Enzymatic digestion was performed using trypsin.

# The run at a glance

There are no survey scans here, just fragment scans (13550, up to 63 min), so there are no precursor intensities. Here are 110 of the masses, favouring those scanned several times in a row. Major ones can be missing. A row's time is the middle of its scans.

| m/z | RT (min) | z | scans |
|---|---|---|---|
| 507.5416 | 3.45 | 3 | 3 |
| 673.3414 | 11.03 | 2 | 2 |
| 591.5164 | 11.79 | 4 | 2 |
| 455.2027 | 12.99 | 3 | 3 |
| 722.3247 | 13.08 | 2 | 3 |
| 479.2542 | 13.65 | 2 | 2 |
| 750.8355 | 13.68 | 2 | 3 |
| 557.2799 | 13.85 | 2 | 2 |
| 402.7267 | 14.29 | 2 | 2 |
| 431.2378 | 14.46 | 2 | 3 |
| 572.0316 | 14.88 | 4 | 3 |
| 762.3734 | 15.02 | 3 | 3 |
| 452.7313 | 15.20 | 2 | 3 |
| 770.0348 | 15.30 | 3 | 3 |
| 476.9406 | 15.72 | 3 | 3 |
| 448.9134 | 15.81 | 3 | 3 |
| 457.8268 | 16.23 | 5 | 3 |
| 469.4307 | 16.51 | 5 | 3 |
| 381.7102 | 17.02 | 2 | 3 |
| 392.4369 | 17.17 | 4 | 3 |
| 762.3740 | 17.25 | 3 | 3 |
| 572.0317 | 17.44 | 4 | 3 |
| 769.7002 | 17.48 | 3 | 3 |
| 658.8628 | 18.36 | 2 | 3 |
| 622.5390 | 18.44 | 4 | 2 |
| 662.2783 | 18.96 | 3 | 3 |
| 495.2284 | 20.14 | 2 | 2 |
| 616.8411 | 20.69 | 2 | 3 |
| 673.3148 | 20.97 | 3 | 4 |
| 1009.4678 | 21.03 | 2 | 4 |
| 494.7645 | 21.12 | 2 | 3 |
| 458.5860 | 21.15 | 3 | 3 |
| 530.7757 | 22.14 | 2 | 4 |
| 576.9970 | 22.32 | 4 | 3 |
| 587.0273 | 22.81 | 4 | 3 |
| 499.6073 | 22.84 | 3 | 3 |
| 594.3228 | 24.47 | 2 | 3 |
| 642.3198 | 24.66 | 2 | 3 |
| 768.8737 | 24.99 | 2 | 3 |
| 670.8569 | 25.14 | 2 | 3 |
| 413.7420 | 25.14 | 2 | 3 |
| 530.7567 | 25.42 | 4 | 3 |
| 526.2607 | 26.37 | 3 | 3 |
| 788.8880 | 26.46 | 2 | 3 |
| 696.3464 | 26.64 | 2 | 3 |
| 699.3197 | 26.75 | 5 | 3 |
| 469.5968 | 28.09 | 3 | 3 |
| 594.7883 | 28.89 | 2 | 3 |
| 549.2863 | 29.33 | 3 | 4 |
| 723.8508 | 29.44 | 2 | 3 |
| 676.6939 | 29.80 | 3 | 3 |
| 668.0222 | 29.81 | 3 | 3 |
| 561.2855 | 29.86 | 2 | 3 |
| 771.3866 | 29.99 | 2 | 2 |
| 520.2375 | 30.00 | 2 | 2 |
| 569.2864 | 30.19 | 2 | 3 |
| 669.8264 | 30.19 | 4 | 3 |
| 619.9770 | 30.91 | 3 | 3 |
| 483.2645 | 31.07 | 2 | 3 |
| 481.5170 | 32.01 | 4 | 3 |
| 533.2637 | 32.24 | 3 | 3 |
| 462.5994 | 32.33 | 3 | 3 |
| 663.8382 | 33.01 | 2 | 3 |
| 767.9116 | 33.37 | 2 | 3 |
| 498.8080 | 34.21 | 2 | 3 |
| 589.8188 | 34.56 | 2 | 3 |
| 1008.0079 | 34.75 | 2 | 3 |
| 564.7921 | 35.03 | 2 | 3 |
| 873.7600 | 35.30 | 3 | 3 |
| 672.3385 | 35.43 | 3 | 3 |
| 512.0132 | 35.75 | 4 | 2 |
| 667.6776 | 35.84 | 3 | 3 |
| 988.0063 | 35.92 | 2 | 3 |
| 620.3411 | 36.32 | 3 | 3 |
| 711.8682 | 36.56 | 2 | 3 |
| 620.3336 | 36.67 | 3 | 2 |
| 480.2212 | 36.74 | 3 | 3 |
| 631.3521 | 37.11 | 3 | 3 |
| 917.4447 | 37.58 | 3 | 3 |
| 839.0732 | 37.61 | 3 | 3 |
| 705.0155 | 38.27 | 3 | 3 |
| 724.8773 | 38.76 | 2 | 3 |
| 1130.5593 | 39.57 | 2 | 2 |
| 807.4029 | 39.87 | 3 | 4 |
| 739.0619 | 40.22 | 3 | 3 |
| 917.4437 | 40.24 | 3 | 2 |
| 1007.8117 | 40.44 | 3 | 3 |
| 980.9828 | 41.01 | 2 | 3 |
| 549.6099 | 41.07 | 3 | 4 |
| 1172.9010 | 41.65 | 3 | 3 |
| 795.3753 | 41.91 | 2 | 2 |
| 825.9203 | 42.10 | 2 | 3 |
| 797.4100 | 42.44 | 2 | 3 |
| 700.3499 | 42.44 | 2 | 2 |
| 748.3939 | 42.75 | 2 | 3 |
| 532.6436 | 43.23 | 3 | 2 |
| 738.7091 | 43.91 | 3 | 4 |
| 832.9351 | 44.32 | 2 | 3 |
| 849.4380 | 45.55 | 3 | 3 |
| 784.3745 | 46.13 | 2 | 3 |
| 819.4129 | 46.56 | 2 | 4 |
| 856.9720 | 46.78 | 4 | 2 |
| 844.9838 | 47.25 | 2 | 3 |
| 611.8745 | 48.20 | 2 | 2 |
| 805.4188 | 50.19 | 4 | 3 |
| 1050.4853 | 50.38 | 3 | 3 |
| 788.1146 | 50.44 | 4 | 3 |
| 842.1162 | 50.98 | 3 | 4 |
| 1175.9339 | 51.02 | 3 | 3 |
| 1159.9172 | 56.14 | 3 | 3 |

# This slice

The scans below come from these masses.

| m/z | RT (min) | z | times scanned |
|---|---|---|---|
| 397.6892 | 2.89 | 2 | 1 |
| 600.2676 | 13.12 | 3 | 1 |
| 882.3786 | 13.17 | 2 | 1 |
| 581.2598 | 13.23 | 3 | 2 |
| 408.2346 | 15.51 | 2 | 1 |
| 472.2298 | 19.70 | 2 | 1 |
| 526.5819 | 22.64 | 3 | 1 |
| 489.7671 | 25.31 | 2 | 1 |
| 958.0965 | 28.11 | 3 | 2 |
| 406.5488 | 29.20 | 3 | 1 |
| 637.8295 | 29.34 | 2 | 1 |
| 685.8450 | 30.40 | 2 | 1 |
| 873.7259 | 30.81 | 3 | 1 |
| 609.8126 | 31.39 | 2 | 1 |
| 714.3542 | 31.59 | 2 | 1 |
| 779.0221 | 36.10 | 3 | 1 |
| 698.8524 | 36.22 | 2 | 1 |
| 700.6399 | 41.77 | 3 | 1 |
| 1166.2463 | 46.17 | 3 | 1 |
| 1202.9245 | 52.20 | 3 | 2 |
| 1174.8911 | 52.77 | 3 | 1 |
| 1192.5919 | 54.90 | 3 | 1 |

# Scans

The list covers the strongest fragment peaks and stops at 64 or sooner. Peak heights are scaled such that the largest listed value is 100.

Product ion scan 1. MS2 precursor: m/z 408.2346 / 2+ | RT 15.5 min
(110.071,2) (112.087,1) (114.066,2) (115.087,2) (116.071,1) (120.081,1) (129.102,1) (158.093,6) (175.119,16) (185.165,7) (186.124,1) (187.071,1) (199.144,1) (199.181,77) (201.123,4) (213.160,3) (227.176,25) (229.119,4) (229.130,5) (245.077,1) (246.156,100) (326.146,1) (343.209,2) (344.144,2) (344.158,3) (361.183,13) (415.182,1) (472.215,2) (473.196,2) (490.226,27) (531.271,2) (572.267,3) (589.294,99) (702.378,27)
Match: LLVEDAR (99%)
Ions assigned: 112.09: imm R-NH3; 158.09: y1-NH3+; 175.12: y1+; 185.17: internal-LV-CO; 187.07: internal-DA; 199.18: a2+; 201.12: internal-VE-CO; 213.16: internal-LV; 227.18: b2+; 229.12: internal-VE; 229.13: y2-NH3+; 245.08: internal-ED; 246.16: y2+; 344.14: internal-VED; 344.16: y3-NH3+; 361.18: y3+; 415.18: internal-VEDA; 472.22: y4-H2O+; 473.20: y4-NH3+; 490.23: y4+; 572.27: y5-NH3+; 589.29: y5+; 702.38: y6+

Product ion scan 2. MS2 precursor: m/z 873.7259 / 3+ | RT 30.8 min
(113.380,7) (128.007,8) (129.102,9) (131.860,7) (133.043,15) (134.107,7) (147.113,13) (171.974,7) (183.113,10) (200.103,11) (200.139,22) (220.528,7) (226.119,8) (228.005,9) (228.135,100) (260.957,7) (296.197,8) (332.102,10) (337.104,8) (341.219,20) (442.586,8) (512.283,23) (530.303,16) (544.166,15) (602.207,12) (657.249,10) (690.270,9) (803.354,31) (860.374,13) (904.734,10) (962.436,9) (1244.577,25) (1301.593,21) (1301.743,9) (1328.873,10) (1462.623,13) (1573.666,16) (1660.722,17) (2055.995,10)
Match: INIC[Carbamidomethyl]GNMGVAQC[Carbamidomethyl]GPSSAVC[Carbamidomethyl]MHDLK (90%)
Ions assigned: 129.10: y1-H2O+; 133.04: imm C(cam); 147.11: y1+; 200.10: internal-AQ; 200.14: a2+; 228.14: b2+; 332.10: internal-C[Carbamidomethyl]GN; 341.22: b3+; 512.28: y4+; 544.17: internal-C[Carbamidomethyl]MHD; 803.35: b7+; 860.37: b8+; 1244.58: y11+; 1301.59: y12+; 1660.72: y15+

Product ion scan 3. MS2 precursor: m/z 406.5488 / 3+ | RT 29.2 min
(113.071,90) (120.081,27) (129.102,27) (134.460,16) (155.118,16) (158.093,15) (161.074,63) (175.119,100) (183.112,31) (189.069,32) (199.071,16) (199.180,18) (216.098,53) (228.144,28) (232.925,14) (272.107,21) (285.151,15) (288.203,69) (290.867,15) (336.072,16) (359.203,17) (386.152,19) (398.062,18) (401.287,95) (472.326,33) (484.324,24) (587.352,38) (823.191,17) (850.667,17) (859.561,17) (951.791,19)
Match: GMTNINDALLR (99%)
Ions assigned: 158.09: y1-NH3+; 161.07: a2+; 175.12: y1+; 189.07: b2+; 216.10: internal-TN; 272.11: b3-H2O+; 288.20: y2+; 386.15: b4-H2O+; 401.29: y3+; 472.33: y4+; 587.35: y5+

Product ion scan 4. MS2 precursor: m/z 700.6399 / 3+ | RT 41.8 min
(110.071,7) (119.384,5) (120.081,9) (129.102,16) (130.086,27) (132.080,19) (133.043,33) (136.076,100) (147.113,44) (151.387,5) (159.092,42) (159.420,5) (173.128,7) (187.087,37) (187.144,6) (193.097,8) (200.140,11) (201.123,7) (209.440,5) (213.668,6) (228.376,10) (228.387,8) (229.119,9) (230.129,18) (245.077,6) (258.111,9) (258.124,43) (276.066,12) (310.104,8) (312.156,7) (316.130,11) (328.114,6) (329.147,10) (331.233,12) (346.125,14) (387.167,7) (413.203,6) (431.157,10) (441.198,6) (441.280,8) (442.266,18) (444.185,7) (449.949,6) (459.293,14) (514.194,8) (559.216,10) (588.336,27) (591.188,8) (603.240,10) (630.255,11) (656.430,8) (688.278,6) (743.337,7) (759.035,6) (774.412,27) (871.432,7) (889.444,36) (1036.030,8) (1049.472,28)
Match: AWEDTLDGYC[Carbamidomethyl]DWEQAIK (99%)
Ions assigned: 129.10: y1-H2O+; 130.09: y1-NH3+; 133.04: imm C(cam); 136.08: imm Y; 147.11: y1+; 159.09: imm W; 201.12: internal-LD-CO; 229.12: internal-LD; 230.13: a2+; 245.08: internal-ED; 258.11: internal-EQ; 258.12: b2+; 276.07: internal-C[Carbamidomethyl]D; 316.13: internal-WE; 328.11: internal-EDT-H2O; 329.15: internal-EQA; 331.23: y3+; 346.13: internal-EDT; 387.17: b3+; 431.16: internal-WED; 441.28: y4-H2O+; 442.27: y4-NH3+; 444.19: internal-WEQ; 459.29: y4+; 559.22: internal-DWEQ; 588.34: y5+; 591.19: internal-C[Carbamidomethyl]DWE; 603.24: b5+; 774.41: y6+; 871.43: y7-H2O+; 889.44: y7+; 1049.47: y8+

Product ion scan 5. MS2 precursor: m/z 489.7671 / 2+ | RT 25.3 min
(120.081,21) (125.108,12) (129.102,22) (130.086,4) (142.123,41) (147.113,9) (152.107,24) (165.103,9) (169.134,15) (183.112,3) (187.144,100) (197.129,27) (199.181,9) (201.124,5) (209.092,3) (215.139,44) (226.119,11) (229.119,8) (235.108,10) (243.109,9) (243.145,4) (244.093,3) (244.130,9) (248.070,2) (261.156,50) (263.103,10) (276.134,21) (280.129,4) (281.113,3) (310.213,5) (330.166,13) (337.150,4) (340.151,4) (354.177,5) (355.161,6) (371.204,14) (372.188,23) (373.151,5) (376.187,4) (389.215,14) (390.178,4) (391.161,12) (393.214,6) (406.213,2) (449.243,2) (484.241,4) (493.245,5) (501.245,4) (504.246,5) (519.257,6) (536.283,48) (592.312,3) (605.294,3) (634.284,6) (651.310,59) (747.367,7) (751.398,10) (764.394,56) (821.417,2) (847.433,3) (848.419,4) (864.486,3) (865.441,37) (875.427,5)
Match: LTLDFQNK (99%)
Ions assigned: 120.08: imm F; 129.10: y1-H2O+; 130.09: y1-NH3+; 147.11: y1+; 187.14: a2+; 197.13: b2-H2O+; 201.12: internal-LD-CO; 215.14: b2+; 229.12: internal-LD; 235.11: internal-DF-CO; 243.11: internal-QN; 243.15: y2-H2O+; 244.13: y2-NH3+; 261.16: y2+; 263.10: internal-DF; 276.13: internal-FQ; 310.21: b3-H2O+; 330.17: internal-TLD; 371.20: y3-H2O+; 372.19: y3-NH3+; 376.19: internal-LDF; 389.22: y3+; 390.18: internal-FQN; 391.16: internal-DFQ; 504.25: internal-LDFQ; 519.26: y4-NH3+; 536.28: y4+; 634.28: y5-NH3+; 651.31: y5+; 747.37: y6-NH3+; 764.39: y6+; 847.43: y7-H2O+; 848.42: y7-NH3+; 865.44: y7+

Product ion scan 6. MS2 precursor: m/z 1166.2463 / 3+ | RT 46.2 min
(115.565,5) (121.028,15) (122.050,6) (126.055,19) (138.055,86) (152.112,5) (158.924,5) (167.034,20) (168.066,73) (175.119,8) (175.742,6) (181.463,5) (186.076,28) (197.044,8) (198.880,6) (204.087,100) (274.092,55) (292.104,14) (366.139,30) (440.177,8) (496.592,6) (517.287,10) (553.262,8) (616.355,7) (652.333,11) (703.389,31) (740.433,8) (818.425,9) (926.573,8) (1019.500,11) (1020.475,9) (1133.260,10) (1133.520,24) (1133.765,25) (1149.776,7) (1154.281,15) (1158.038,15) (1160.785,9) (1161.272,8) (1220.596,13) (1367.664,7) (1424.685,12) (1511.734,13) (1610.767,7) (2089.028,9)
Match: ESGPSLVKPSQTLSLTC[Carbamidomethyl]TVSGFSLSDN[Deamidated]SVGWVR (90%)
Ions assigned: 175.12: y1+; 440.18: b5-H2O+; 517.29: y4+; 553.26: b6-H2O+; 616.36: y5+; 652.33: b7-H2O+; 703.39: y6+; 818.43: y7+; 1020.48: y9+; 1220.60: y11+; 1367.66: y12+; 1424.69: y13+; 1511.73: y14+; 1610.77: y15+

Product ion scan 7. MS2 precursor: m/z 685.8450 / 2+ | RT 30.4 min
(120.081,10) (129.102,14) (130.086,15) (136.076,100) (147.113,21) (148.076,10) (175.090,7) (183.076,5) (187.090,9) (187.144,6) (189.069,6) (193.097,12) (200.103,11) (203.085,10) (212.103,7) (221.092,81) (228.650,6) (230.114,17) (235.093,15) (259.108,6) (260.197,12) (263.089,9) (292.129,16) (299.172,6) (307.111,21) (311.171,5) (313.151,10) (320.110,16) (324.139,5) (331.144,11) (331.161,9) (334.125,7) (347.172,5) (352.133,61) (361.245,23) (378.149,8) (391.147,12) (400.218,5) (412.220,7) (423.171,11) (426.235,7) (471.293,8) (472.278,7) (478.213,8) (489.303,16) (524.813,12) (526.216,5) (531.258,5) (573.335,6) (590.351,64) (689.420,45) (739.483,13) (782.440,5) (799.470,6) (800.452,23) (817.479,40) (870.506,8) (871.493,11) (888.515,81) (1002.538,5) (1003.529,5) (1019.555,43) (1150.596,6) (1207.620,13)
Match: YGMMAQVTQTLK (99%)
Ions assigned: 129.10: y1-H2O+; 130.09: y1-NH3+; 136.08: imm Y; 147.11: y1+; 175.09: internal-MA-CO; 189.07: internal-GM; 193.10: a2+; 200.10: internal-AQ; 203.09: internal-MA; 212.10: internal-TQ-H2O; 221.09: b2+; 230.11: internal-TQ; 235.09: internal-MM-CO; 260.20: y2+; 263.09: internal-MM; 299.17: internal-AQV; 313.15: internal-TQT-H2O; 320.11: internal-GMM; 324.14: a3+; 331.14: internal-MAQ; 331.16: internal-TQT; 334.13: b3-H2O+; 352.13: b3+; 361.25: y3+; 391.15: internal-GMMA; 400.22: internal-AQVT; 471.29: y4-H2O+; 472.28: y4-NH3+; 489.30: y4+; 590.35: y5+; 689.42: y6+; 799.47: y7-H2O+; 800.45: y7-NH3+; 817.48: y7+; 870.51: y8-H2O+; 871.49: y8-NH3+; 888.52: y8+; 1002.54: y9-NH3+; 1019.56: y9+; 1150.60: y10+; 1207.62: y11+

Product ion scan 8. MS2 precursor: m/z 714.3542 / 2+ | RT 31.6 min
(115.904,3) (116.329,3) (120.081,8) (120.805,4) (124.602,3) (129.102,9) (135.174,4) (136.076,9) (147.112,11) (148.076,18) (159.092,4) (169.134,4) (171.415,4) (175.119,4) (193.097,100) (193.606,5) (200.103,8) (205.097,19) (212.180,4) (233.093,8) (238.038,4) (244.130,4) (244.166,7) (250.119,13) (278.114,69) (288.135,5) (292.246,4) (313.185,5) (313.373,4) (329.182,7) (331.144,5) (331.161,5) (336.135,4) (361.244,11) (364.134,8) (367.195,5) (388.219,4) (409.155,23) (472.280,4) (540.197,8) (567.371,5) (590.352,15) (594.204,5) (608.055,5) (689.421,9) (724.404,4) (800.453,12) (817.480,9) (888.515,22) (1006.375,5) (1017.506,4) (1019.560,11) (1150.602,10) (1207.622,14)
Against scan 7, the neutral mass is about 57.02 Da heavier. The peaks in common include scan 7's y3+, y5+, y6+, y7+, y8+, y9+, y10+ and y11+. Shifted by that mass: that scan's b2+ to 278.11, b3+ to 409.16.
Match: [Carbamidomethyl]-YGMMAQVTQTLK (85%) / anything else (15%)
Ions assigned: 129.10: y1-H2O+; 136.08: imm Y; 147.11: y1+; 193.10: a1+; 200.10: internal-AQ; 250.12: a2+; 278.11: b2+; 329.18: internal-QVT; 331.14: internal-MAQ; 331.16: internal-TQT; 361.24: y3+; 409.16: b3+; 472.28: y4-NH3+; 540.20: b4+; 590.35: y5+; 689.42: y6+; 800.45: y7-NH3+; 817.48: y7+; 888.52: y8+; 1019.56: y9+; 1150.60: y10+; 1207.62: y11+

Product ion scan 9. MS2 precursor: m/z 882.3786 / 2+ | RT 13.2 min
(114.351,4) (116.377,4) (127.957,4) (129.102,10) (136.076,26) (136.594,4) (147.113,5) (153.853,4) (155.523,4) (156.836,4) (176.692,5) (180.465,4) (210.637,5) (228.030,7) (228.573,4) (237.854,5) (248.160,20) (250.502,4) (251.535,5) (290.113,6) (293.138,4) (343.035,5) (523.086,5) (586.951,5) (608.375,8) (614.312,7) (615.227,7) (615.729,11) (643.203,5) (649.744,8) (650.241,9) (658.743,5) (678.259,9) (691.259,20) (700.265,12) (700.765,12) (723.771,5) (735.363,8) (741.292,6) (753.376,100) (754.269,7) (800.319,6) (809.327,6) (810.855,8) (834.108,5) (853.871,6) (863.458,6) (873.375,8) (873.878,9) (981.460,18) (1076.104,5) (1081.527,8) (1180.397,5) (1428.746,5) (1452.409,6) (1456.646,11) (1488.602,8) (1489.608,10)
Match: GSYSC[Carbamidomethyl]EVTHEGSTVTK + a sodium ion in place of a proton (+21.982 Da) (site open) (40%) / anything else (60%)
Ions assigned: 129.10: y1-H2O+; 136.08: imm Y; 147.11: y1+; 248.16: y2+; 290.11: b3-H2O+; 615.23: b11++; 649.74: b12-H2O++; 650.24: b12-H2O++ isotope; 658.74: b12++; 700.27: b13-H2O++; 700.77: b13-H2O++ isotope; 800.32: b15-H2O++; 809.33: b15++; 853.87: y15++; 873.38: p-H2O++; 873.88: p-H2O++ isotope; 981.46: y9+; 1456.65: y13+

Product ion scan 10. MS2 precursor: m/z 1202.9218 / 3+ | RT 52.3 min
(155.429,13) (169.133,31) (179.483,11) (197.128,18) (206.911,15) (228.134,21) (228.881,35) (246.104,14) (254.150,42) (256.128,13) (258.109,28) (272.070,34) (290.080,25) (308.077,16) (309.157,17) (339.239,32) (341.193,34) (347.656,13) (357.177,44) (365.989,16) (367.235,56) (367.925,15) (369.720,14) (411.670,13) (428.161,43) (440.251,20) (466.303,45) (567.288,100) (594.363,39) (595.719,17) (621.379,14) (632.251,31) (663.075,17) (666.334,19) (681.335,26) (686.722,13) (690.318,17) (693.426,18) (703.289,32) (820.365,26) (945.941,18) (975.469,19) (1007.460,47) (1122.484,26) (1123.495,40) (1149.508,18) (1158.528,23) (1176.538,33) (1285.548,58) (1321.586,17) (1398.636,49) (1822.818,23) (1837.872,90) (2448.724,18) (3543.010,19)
Match: EC[Carbamidomethyl]VGFGAVQEVPVGLVQPASAILYDYYNPEH[Carbamidomethyl]K (40%) / anything else (60%)
Ions assigned: 169.13: internal-VP-CO; 197.13: internal-VP; 228.13: internal-VQ; 254.15: internal-PVG; 256.13: internal-PAS; 258.11: internal-QE; 272.07: b2-H2O+; 290.08: b2+; 341.19: y2+; 357.18: internal-VQE; 367.24: internal-PVGL; 428.16: b4-H2O+; 440.25: internal-PASAI; 466.30: internal-PVGLV; 567.29: y4+; 594.36: internal-PVGLVQ; 632.25: b6-H2O+; 681.34: y5+; 703.29: b7-H2O+; 820.37: b8+; 1007.46: y7+; 1122.48: y8+; 1158.53: b11-H2O+; 1176.54: b11+; 1285.55: y9+; 1398.64: y10+; 1837.87: y15+

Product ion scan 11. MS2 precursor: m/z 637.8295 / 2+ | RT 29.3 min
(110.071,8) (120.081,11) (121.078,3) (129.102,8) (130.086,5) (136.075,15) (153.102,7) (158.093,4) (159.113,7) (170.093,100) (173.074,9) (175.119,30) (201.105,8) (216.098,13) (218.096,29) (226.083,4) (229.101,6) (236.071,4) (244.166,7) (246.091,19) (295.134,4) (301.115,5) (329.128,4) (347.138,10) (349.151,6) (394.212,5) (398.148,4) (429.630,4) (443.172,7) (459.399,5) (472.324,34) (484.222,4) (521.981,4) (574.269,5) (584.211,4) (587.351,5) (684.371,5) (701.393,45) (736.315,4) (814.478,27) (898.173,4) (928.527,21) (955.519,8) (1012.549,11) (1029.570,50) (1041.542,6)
Compared with scan 3, this peptide measures about 57.02 Da heavier. Shared peaks include that scan's y1+, y4+ and y5+. Shifted by that mass: that scan's b2+ to 246.09.
Match: [Carbamidomethyl]-GMTNINDALLR (60%) / GM[Carbamidomethyl]TNINDALLR (10%) / anything else (30%)
These differ only in where the modification sits.
Ions assigned (best match): 158.09: y1-NH3+; 175.12: y1+; 216.10: internal-TN; 218.10: a2+; 246.09: b2+; 301.12: internal-NDA; 329.13: b3-H2O+; 347.14: b3+; 443.17: b4-H2O+; 472.32: y4+; 574.27: b5+; 587.35: y5+; 684.37: y6-NH3+; 701.39: y6+; 814.48: y7+; 928.53: y8+; 1012.55: y9-NH3+; 1029.57: y9+

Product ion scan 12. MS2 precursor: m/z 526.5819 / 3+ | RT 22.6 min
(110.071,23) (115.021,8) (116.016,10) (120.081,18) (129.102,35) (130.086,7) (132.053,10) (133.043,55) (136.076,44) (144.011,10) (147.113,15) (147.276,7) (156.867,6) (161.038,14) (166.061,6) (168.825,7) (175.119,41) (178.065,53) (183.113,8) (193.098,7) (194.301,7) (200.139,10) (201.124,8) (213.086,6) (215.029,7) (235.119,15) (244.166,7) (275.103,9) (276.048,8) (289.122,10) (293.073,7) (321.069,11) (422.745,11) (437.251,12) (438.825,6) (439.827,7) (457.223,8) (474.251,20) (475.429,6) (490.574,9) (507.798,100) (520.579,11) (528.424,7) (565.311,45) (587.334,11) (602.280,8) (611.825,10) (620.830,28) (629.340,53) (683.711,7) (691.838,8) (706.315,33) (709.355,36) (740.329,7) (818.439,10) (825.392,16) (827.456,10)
Match: C[Carbamidomethyl]C[Carbamidomethyl]QDGLTRLPMAR (99%)
Ions assigned: 133.04: a1+; 175.12: y1+; 293.07: a2+; 321.07: b2+; 422.75: y7++; 457.22: y4-NH3+; 474.25: y4+; 507.80: y9++; 520.58: p-H2O+++; 565.31: y10++; 587.33: y5+; 620.83: y11-NH3++; 629.34: y11++; 709.36: y12++; 827.46: y7-NH3+

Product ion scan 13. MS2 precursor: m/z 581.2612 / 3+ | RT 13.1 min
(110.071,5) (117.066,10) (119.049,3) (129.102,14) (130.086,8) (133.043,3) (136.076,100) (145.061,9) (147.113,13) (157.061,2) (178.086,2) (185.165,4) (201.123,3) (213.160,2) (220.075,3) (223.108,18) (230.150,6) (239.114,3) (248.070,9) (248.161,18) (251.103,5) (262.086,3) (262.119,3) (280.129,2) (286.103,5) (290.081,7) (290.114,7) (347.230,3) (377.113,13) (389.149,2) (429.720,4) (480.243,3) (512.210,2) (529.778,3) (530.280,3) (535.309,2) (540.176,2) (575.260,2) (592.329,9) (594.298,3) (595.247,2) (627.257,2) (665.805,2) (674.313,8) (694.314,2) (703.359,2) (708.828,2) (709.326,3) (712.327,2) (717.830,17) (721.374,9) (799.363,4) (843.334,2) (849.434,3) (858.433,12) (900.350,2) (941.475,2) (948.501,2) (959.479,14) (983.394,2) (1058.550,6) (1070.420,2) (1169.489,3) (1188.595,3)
Match: GSYSC[Carbamidomethyl]EVTHEGSTVTK (99%)
Ions assigned: 110.07: imm H; 117.07: a2+; 129.10: y1-H2O+; 130.09: y1-NH3+; 133.04: imm C(cam); 136.08: imm Y; 145.06: b2+; 147.11: y1+; 201.12: internal-VT; 220.08: internal-SC[Carbamidomethyl]-CO; 223.11: internal-SY-CO; 230.15: y2-H2O+; 239.11: internal-TH; 248.07: internal-SC[Carbamidomethyl]; 248.16: y2+; 251.10: internal-SY; 262.09: internal-C[Carbamidomethyl]E-CO; 280.13: a3+; 290.08: internal-C[Carbamidomethyl]E; 290.11: b3-H2O+; 347.23: y3+; 377.11: internal-SC[Carbamidomethyl]E; 389.15: internal-C[Carbamidomethyl]EV; 429.72: y8++; 480.24: y9++; 529.78: y10++; 530.28: y10++ isotope; 535.31: y5+; 540.18: internal-YSC[Carbamidomethyl]E; 575.26: p-H2O+++; 592.33: y6+; 594.30: y11++; 665.81: y12-NH3++; 674.31: y12++; 703.36: y7-H2O+; 708.83: y13-H2O++; 709.33: y13-H2O++ isotope; 717.83: y13++; 721.37: y7+; 799.36: y14++; 858.43: y8+; 941.48: y9-H2O+; 959.48: y9+; 1058.55: y10+

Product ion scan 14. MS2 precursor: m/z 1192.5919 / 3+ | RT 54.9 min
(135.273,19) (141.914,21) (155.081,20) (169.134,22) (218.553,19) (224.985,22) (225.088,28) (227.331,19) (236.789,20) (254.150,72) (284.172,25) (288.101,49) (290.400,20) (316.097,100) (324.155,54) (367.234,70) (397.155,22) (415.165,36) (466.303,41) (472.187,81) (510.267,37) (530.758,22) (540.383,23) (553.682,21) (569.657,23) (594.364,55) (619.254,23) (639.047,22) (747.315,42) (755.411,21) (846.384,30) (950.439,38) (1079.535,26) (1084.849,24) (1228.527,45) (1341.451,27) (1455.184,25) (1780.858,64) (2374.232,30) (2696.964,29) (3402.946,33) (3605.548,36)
Match: [Delta:H(2)C(2)]-EC[Carbamidomethyl]VGFGAVQEVPVGLVQPASAILYDYYNPEHK (40%) / anything else (60%)
Ions assigned: 254.15: internal-PVG; 284.17: y2+; 288.10: a2+; 316.10: b2+; 367.23: internal-PVGL; 397.16: b3-H2O+; 415.17: b3+; 466.30: internal-PVGLV; 472.19: b4+; 510.27: y4+; 594.36: internal-PVGLVQ; 619.25: b5+; 747.32: b7+; 846.38: b8+; 950.44: y7+; 1228.53: y9+; 1780.86: y15+; 2374.23: y21+

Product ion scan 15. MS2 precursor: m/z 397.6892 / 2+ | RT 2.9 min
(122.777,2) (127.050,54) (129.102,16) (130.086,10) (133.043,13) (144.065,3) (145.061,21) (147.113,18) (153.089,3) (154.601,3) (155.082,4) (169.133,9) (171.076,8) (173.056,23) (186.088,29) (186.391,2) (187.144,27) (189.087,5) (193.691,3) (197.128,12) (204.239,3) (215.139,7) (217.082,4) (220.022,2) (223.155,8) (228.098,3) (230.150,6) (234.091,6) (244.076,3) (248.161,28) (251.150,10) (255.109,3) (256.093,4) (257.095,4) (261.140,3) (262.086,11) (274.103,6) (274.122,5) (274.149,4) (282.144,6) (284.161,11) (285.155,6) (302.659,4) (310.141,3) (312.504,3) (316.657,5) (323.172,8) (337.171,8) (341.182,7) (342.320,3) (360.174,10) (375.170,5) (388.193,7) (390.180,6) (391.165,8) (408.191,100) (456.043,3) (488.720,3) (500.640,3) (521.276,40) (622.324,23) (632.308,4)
Match: GDTIC[Carbamidomethyl]TK (98%)
Ions assigned: 129.10: y1-H2O+; 130.09: y1-NH3+; 133.04: imm C(cam); 145.06: a2+; 147.11: y1+; 173.06: b2+; 187.14: internal-TI-CO; 189.09: internal-DT-CO; 197.13: internal-TI-H2O; 215.14: internal-TI; 217.08: internal-DT; 230.15: y2-H2O+; 234.09: internal-C[Carbamidomethyl]T-CO; 244.08: internal-C[Carbamidomethyl]T-H2O; 248.16: y2+; 256.09: b3-H2O+; 261.14: y4++; 262.09: internal-C[Carbamidomethyl]T; 274.10: b3+; 274.12: internal-IC[Carbamidomethyl]; 302.66: y5-H2O++; 360.17: y6-H2O++; 375.17: internal-TIC[Carbamidomethyl]; 390.18: y3-H2O+; 391.17: y3-NH3+; 408.19: y3+; 521.28: y4+; 622.32: y5+

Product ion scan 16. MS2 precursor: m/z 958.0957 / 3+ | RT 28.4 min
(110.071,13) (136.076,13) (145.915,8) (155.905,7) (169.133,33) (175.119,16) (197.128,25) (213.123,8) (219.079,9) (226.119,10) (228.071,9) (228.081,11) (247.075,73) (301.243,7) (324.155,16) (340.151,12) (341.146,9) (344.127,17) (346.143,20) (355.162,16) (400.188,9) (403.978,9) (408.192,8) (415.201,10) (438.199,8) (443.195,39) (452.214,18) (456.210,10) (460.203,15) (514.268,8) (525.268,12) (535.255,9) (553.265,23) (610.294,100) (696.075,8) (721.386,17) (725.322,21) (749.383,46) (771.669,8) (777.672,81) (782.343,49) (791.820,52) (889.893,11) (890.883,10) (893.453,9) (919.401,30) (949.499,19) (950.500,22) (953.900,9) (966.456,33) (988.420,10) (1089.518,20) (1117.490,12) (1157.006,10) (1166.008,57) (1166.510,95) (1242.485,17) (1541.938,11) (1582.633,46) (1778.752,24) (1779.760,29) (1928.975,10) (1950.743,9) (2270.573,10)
Match: MDVPVPPEQTPVPQDC[Carbamidomethyl]YHGN[Deamidated]GQSYR (99%)
Ions assigned: 110.07: imm H; 136.08: imm Y; 169.13: internal-VP-CO; 175.12: y1+; 197.13: internal-VP; 219.08: a2+; 226.12: internal-PQ; 247.08: b2+; 324.16: internal-PPE; 341.15: internal-PQD; 346.14: b3+; 355.16: internal-PEQ; 408.19: y3-NH3+; 415.20: a4+; 443.20: b4+; 452.21: internal-PPEQ; 456.21: internal-PEQT; 460.20: y8++; 553.27: internal-PPEQT; 610.29: y5+; 725.32: y6+; 782.34: y7+; 791.82: y13++; 919.40: y8+; 1117.49: y19++; 1157.01: y20-H2O++; 1166.01: y20++; 1166.51: y20++ isotope; 1242.49: y10+; 1582.63: y13+; 1778.75: y15+; 1779.76: y15+ isotope

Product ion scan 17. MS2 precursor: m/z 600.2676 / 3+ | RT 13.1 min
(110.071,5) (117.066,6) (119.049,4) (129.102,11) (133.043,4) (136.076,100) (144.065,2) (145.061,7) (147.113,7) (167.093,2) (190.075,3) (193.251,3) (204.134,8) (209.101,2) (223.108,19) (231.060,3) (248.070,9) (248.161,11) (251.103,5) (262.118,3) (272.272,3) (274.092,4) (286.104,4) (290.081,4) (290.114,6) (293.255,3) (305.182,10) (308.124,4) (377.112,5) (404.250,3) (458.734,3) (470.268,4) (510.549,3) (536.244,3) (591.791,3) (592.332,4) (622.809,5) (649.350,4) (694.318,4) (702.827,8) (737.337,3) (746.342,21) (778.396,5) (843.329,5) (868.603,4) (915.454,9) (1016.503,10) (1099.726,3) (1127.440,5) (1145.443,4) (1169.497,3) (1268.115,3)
Match: no peptide assigned

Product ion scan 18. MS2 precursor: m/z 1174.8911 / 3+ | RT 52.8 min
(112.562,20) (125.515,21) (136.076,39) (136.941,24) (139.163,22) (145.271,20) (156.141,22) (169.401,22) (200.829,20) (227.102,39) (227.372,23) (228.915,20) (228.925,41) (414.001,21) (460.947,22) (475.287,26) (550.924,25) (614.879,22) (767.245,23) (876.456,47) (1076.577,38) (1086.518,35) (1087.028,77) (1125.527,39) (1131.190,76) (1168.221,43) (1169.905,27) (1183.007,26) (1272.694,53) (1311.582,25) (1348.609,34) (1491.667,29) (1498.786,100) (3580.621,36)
Match: C[Carbamidomethyl]GDTSSSTVTLGC[Carbamidomethyl]LVSSYM[Oxidation]PEPVTVTWNSGALK isolated at M+2 (60%) / anything else (40%)
Ions assigned: 136.08: imm Y; 475.29: y5+; 876.46: y8+; 1076.58: y10+; 1168.22: p-H2O+++; 1272.69: y12+; 1498.79: y14+

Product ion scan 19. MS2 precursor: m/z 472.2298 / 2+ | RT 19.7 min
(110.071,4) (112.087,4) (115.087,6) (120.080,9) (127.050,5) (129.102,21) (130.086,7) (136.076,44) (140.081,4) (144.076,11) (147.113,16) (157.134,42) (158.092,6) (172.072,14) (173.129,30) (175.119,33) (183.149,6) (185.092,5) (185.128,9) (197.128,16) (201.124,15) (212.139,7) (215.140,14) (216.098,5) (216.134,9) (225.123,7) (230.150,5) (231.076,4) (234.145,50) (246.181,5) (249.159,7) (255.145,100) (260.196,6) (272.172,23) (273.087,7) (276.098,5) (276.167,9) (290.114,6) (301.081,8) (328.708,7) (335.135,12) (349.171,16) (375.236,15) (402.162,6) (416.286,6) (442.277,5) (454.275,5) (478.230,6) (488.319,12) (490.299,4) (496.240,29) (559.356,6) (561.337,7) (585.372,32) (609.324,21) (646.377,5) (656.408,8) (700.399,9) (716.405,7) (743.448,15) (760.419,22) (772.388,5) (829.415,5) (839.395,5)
Match: NGYIFDSK (99%)
Ions assigned: 120.08: imm F; 129.10: y1-H2O+; 130.09: y1-NH3+; 136.08: imm Y; 144.08: a2+; 147.11: y1+; 172.07: b2+; 216.13: y2-H2O+; 234.15: y2+; 335.14: b3+; 349.17: y3+; 478.23: y4-H2O+; 496.24: y4+; 609.32: y5+; 772.39: y6+; 829.42: y7+

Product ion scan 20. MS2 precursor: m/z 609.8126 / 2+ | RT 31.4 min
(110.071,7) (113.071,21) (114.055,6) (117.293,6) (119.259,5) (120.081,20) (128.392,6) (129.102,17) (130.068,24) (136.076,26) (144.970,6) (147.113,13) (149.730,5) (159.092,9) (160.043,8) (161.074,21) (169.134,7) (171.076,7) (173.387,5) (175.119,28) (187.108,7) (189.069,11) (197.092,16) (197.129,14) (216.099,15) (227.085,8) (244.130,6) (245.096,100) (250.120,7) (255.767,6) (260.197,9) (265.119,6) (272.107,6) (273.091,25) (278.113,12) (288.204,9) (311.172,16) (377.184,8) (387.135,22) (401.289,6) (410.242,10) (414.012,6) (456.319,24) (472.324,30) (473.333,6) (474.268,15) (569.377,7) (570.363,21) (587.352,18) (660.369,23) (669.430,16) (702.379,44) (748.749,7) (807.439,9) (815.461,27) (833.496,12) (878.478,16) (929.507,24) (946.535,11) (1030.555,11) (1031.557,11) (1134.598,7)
Compared with scan 3, this peptide measures about 0.99 Da heavier. The peaks in common include scan 3's b2+, y1+, y2+, y3+, y4+ and y5+.
Match: GMTNIN[Deamidated]DALLR (99%)
Ions assigned: 161.07: a2+; 175.12: y1+; 189.07: b2+; 272.11: b3-H2O+; 288.20: y2+; 387.14: b4-NH3+; 401.29: y3+; 472.32: y4+; 587.35: y5+; 702.38: y6+; 815.46: y7+; 929.51: y8+; 1030.56: y9+; 1031.56: y9+ isotope

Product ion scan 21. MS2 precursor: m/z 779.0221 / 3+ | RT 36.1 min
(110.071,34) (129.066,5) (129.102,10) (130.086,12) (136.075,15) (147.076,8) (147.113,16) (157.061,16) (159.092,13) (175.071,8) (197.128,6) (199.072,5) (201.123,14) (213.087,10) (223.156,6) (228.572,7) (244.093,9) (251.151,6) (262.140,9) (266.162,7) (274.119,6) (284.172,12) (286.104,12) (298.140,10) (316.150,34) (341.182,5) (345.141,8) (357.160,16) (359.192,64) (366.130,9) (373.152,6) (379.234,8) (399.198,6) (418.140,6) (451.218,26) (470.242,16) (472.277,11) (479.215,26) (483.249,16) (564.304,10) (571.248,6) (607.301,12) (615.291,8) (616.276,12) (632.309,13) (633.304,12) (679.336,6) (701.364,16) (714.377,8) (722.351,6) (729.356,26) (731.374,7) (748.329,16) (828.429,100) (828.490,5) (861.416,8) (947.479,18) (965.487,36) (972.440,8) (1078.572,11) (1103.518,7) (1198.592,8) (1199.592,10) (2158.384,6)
Match: SSEADWVTDQLNQIN[Deamidated]YADHK (90%)
Ions assigned: 110.07: imm H; 129.10: y1-H2O+; 130.09: y1-NH3+; 136.08: imm Y; 147.08: a2+; 147.11: y1+; 157.06: b2-H2O+; 159.09: imm W; 175.07: b2+; 266.16: y2-H2O+; 284.17: y2+; 286.10: b3-H2O+; 298.14: internal-VTD-H2O; 316.15: internal-VTD; 345.14: internal-TDQ; 373.15: internal-ADW; 399.20: y3+; 470.24: y4+; 615.29: y5-H2O+; 616.28: y5-NH3+; 633.30: y5+; 748.33: y6+; 861.42: y7+; 972.44: y8-NH3+; 1103.52: y9+; 1198.59: y10-H2O+; 1199.59: y10-NH3+

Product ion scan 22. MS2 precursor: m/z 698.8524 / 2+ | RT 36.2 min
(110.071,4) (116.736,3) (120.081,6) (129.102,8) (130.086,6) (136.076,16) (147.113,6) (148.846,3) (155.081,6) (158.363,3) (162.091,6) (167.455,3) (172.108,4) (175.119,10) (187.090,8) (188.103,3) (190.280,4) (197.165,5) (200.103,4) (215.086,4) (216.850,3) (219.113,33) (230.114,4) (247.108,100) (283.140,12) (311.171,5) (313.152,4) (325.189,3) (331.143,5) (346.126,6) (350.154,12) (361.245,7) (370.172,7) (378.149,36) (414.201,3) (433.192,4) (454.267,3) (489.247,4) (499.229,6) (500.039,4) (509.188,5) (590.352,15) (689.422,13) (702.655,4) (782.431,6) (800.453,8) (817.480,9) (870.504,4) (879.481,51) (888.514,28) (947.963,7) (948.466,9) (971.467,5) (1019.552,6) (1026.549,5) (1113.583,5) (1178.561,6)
Relative to scan 7, this peptide measures about 26.01 Da heavier. Shared peaks include scan 7's y1+, y3+, y5+, y6+, y7+, y8+ and y9+. Shifted by that mass: scan 7's b2+ to 247.11, b3+ to 378.15.
Match: [Delta:H(2)C(2)]-YGMMAQVTQTLK (90%)
Ions assigned: 129.10: y1-H2O+; 130.09: y1-NH3+; 136.08: imm Y; 147.11: y1+; 162.09: a1+; 172.11: internal-AQ-CO; 200.10: internal-AQ; 219.11: a2+; 230.11: internal-TQ; 247.11: b2+; 331.14: internal-MAQ; 350.15: a3+; 361.25: y3+; 378.15: b3+; 509.19: b4+; 590.35: y5+; 689.42: y6+; 800.45: y7-NH3+; 817.48: y7+; 870.50: y8-H2O+; 888.51: y8+; 1019.55: y9+

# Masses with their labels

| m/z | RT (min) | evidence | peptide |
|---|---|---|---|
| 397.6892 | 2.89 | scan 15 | GDTIC[Carbamidomethyl]TK |
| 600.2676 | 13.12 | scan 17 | unlabelled |
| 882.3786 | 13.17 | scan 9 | GSYSC[Carbamidomethyl]EVTHEGSTVTK with a sodium ion in place of a proton (+21.982 Da) (unlocalised) (only a guess) |
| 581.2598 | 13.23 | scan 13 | GSYSC[Carbamidomethyl]EVTHEGSTVTK |
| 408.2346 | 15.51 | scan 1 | LLVEDAR |
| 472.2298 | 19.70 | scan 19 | NGYIFDSK |
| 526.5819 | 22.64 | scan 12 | C[Carbamidomethyl]C[Carbamidomethyl]QDGLTRLPMAR |
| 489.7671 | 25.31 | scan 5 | LTLDFQNK |
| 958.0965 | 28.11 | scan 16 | MDVPVPPEQTPVPQDC[Carbamidomethyl]YHGN[Deamidated]GQSYR |
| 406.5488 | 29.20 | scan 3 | GMTNINDALLR |
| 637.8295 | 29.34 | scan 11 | [Carbamidomethyl]-GMTNINDALLR (uncertain) |
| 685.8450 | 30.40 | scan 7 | YGMMAQVTQTLK |
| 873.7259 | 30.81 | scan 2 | INIC[Carbamidomethyl]GNMGVAQC[Carbamidomethyl]GPSSAVC[Carbamidomethyl]MHDLK |
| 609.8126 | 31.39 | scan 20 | GMTNIN[Deamidated]DALLR |
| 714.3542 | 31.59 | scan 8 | [Carbamidomethyl]-YGMMAQVTQTLK |
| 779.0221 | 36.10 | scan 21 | SSEADWVTDQLNQIN[Deamidated]YADHK |
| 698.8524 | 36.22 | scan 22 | [Delta:H(2)C(2)]-YGMMAQVTQTLK |
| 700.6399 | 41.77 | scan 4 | AWEDTLDGYC[Carbamidomethyl]DWEQAIK |
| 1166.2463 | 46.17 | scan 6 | ESGPSLVKPSQTLSLTC[Carbamidomethyl]TVSGFSLSDN[Deamidated]SVGWVR |
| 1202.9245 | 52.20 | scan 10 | EC[Carbamidomethyl]VGFGAVQEVPVGLVQPASAILYDYYNPEH[Carbamidomethyl]K (only a guess) |
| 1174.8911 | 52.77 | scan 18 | C[Carbamidomethyl]GDTSSSTVTLGC[Carbamidomethyl]LVSSYM[Oxidation]PEPVTVTWNSGALK isolated at M+2 (uncertain) |
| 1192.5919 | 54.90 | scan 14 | [Delta:H(2)C(2)]-EC[Carbamidomethyl]VGFGAVQEVPVGLVQPASAILYDYYNPEHK (only a guess) |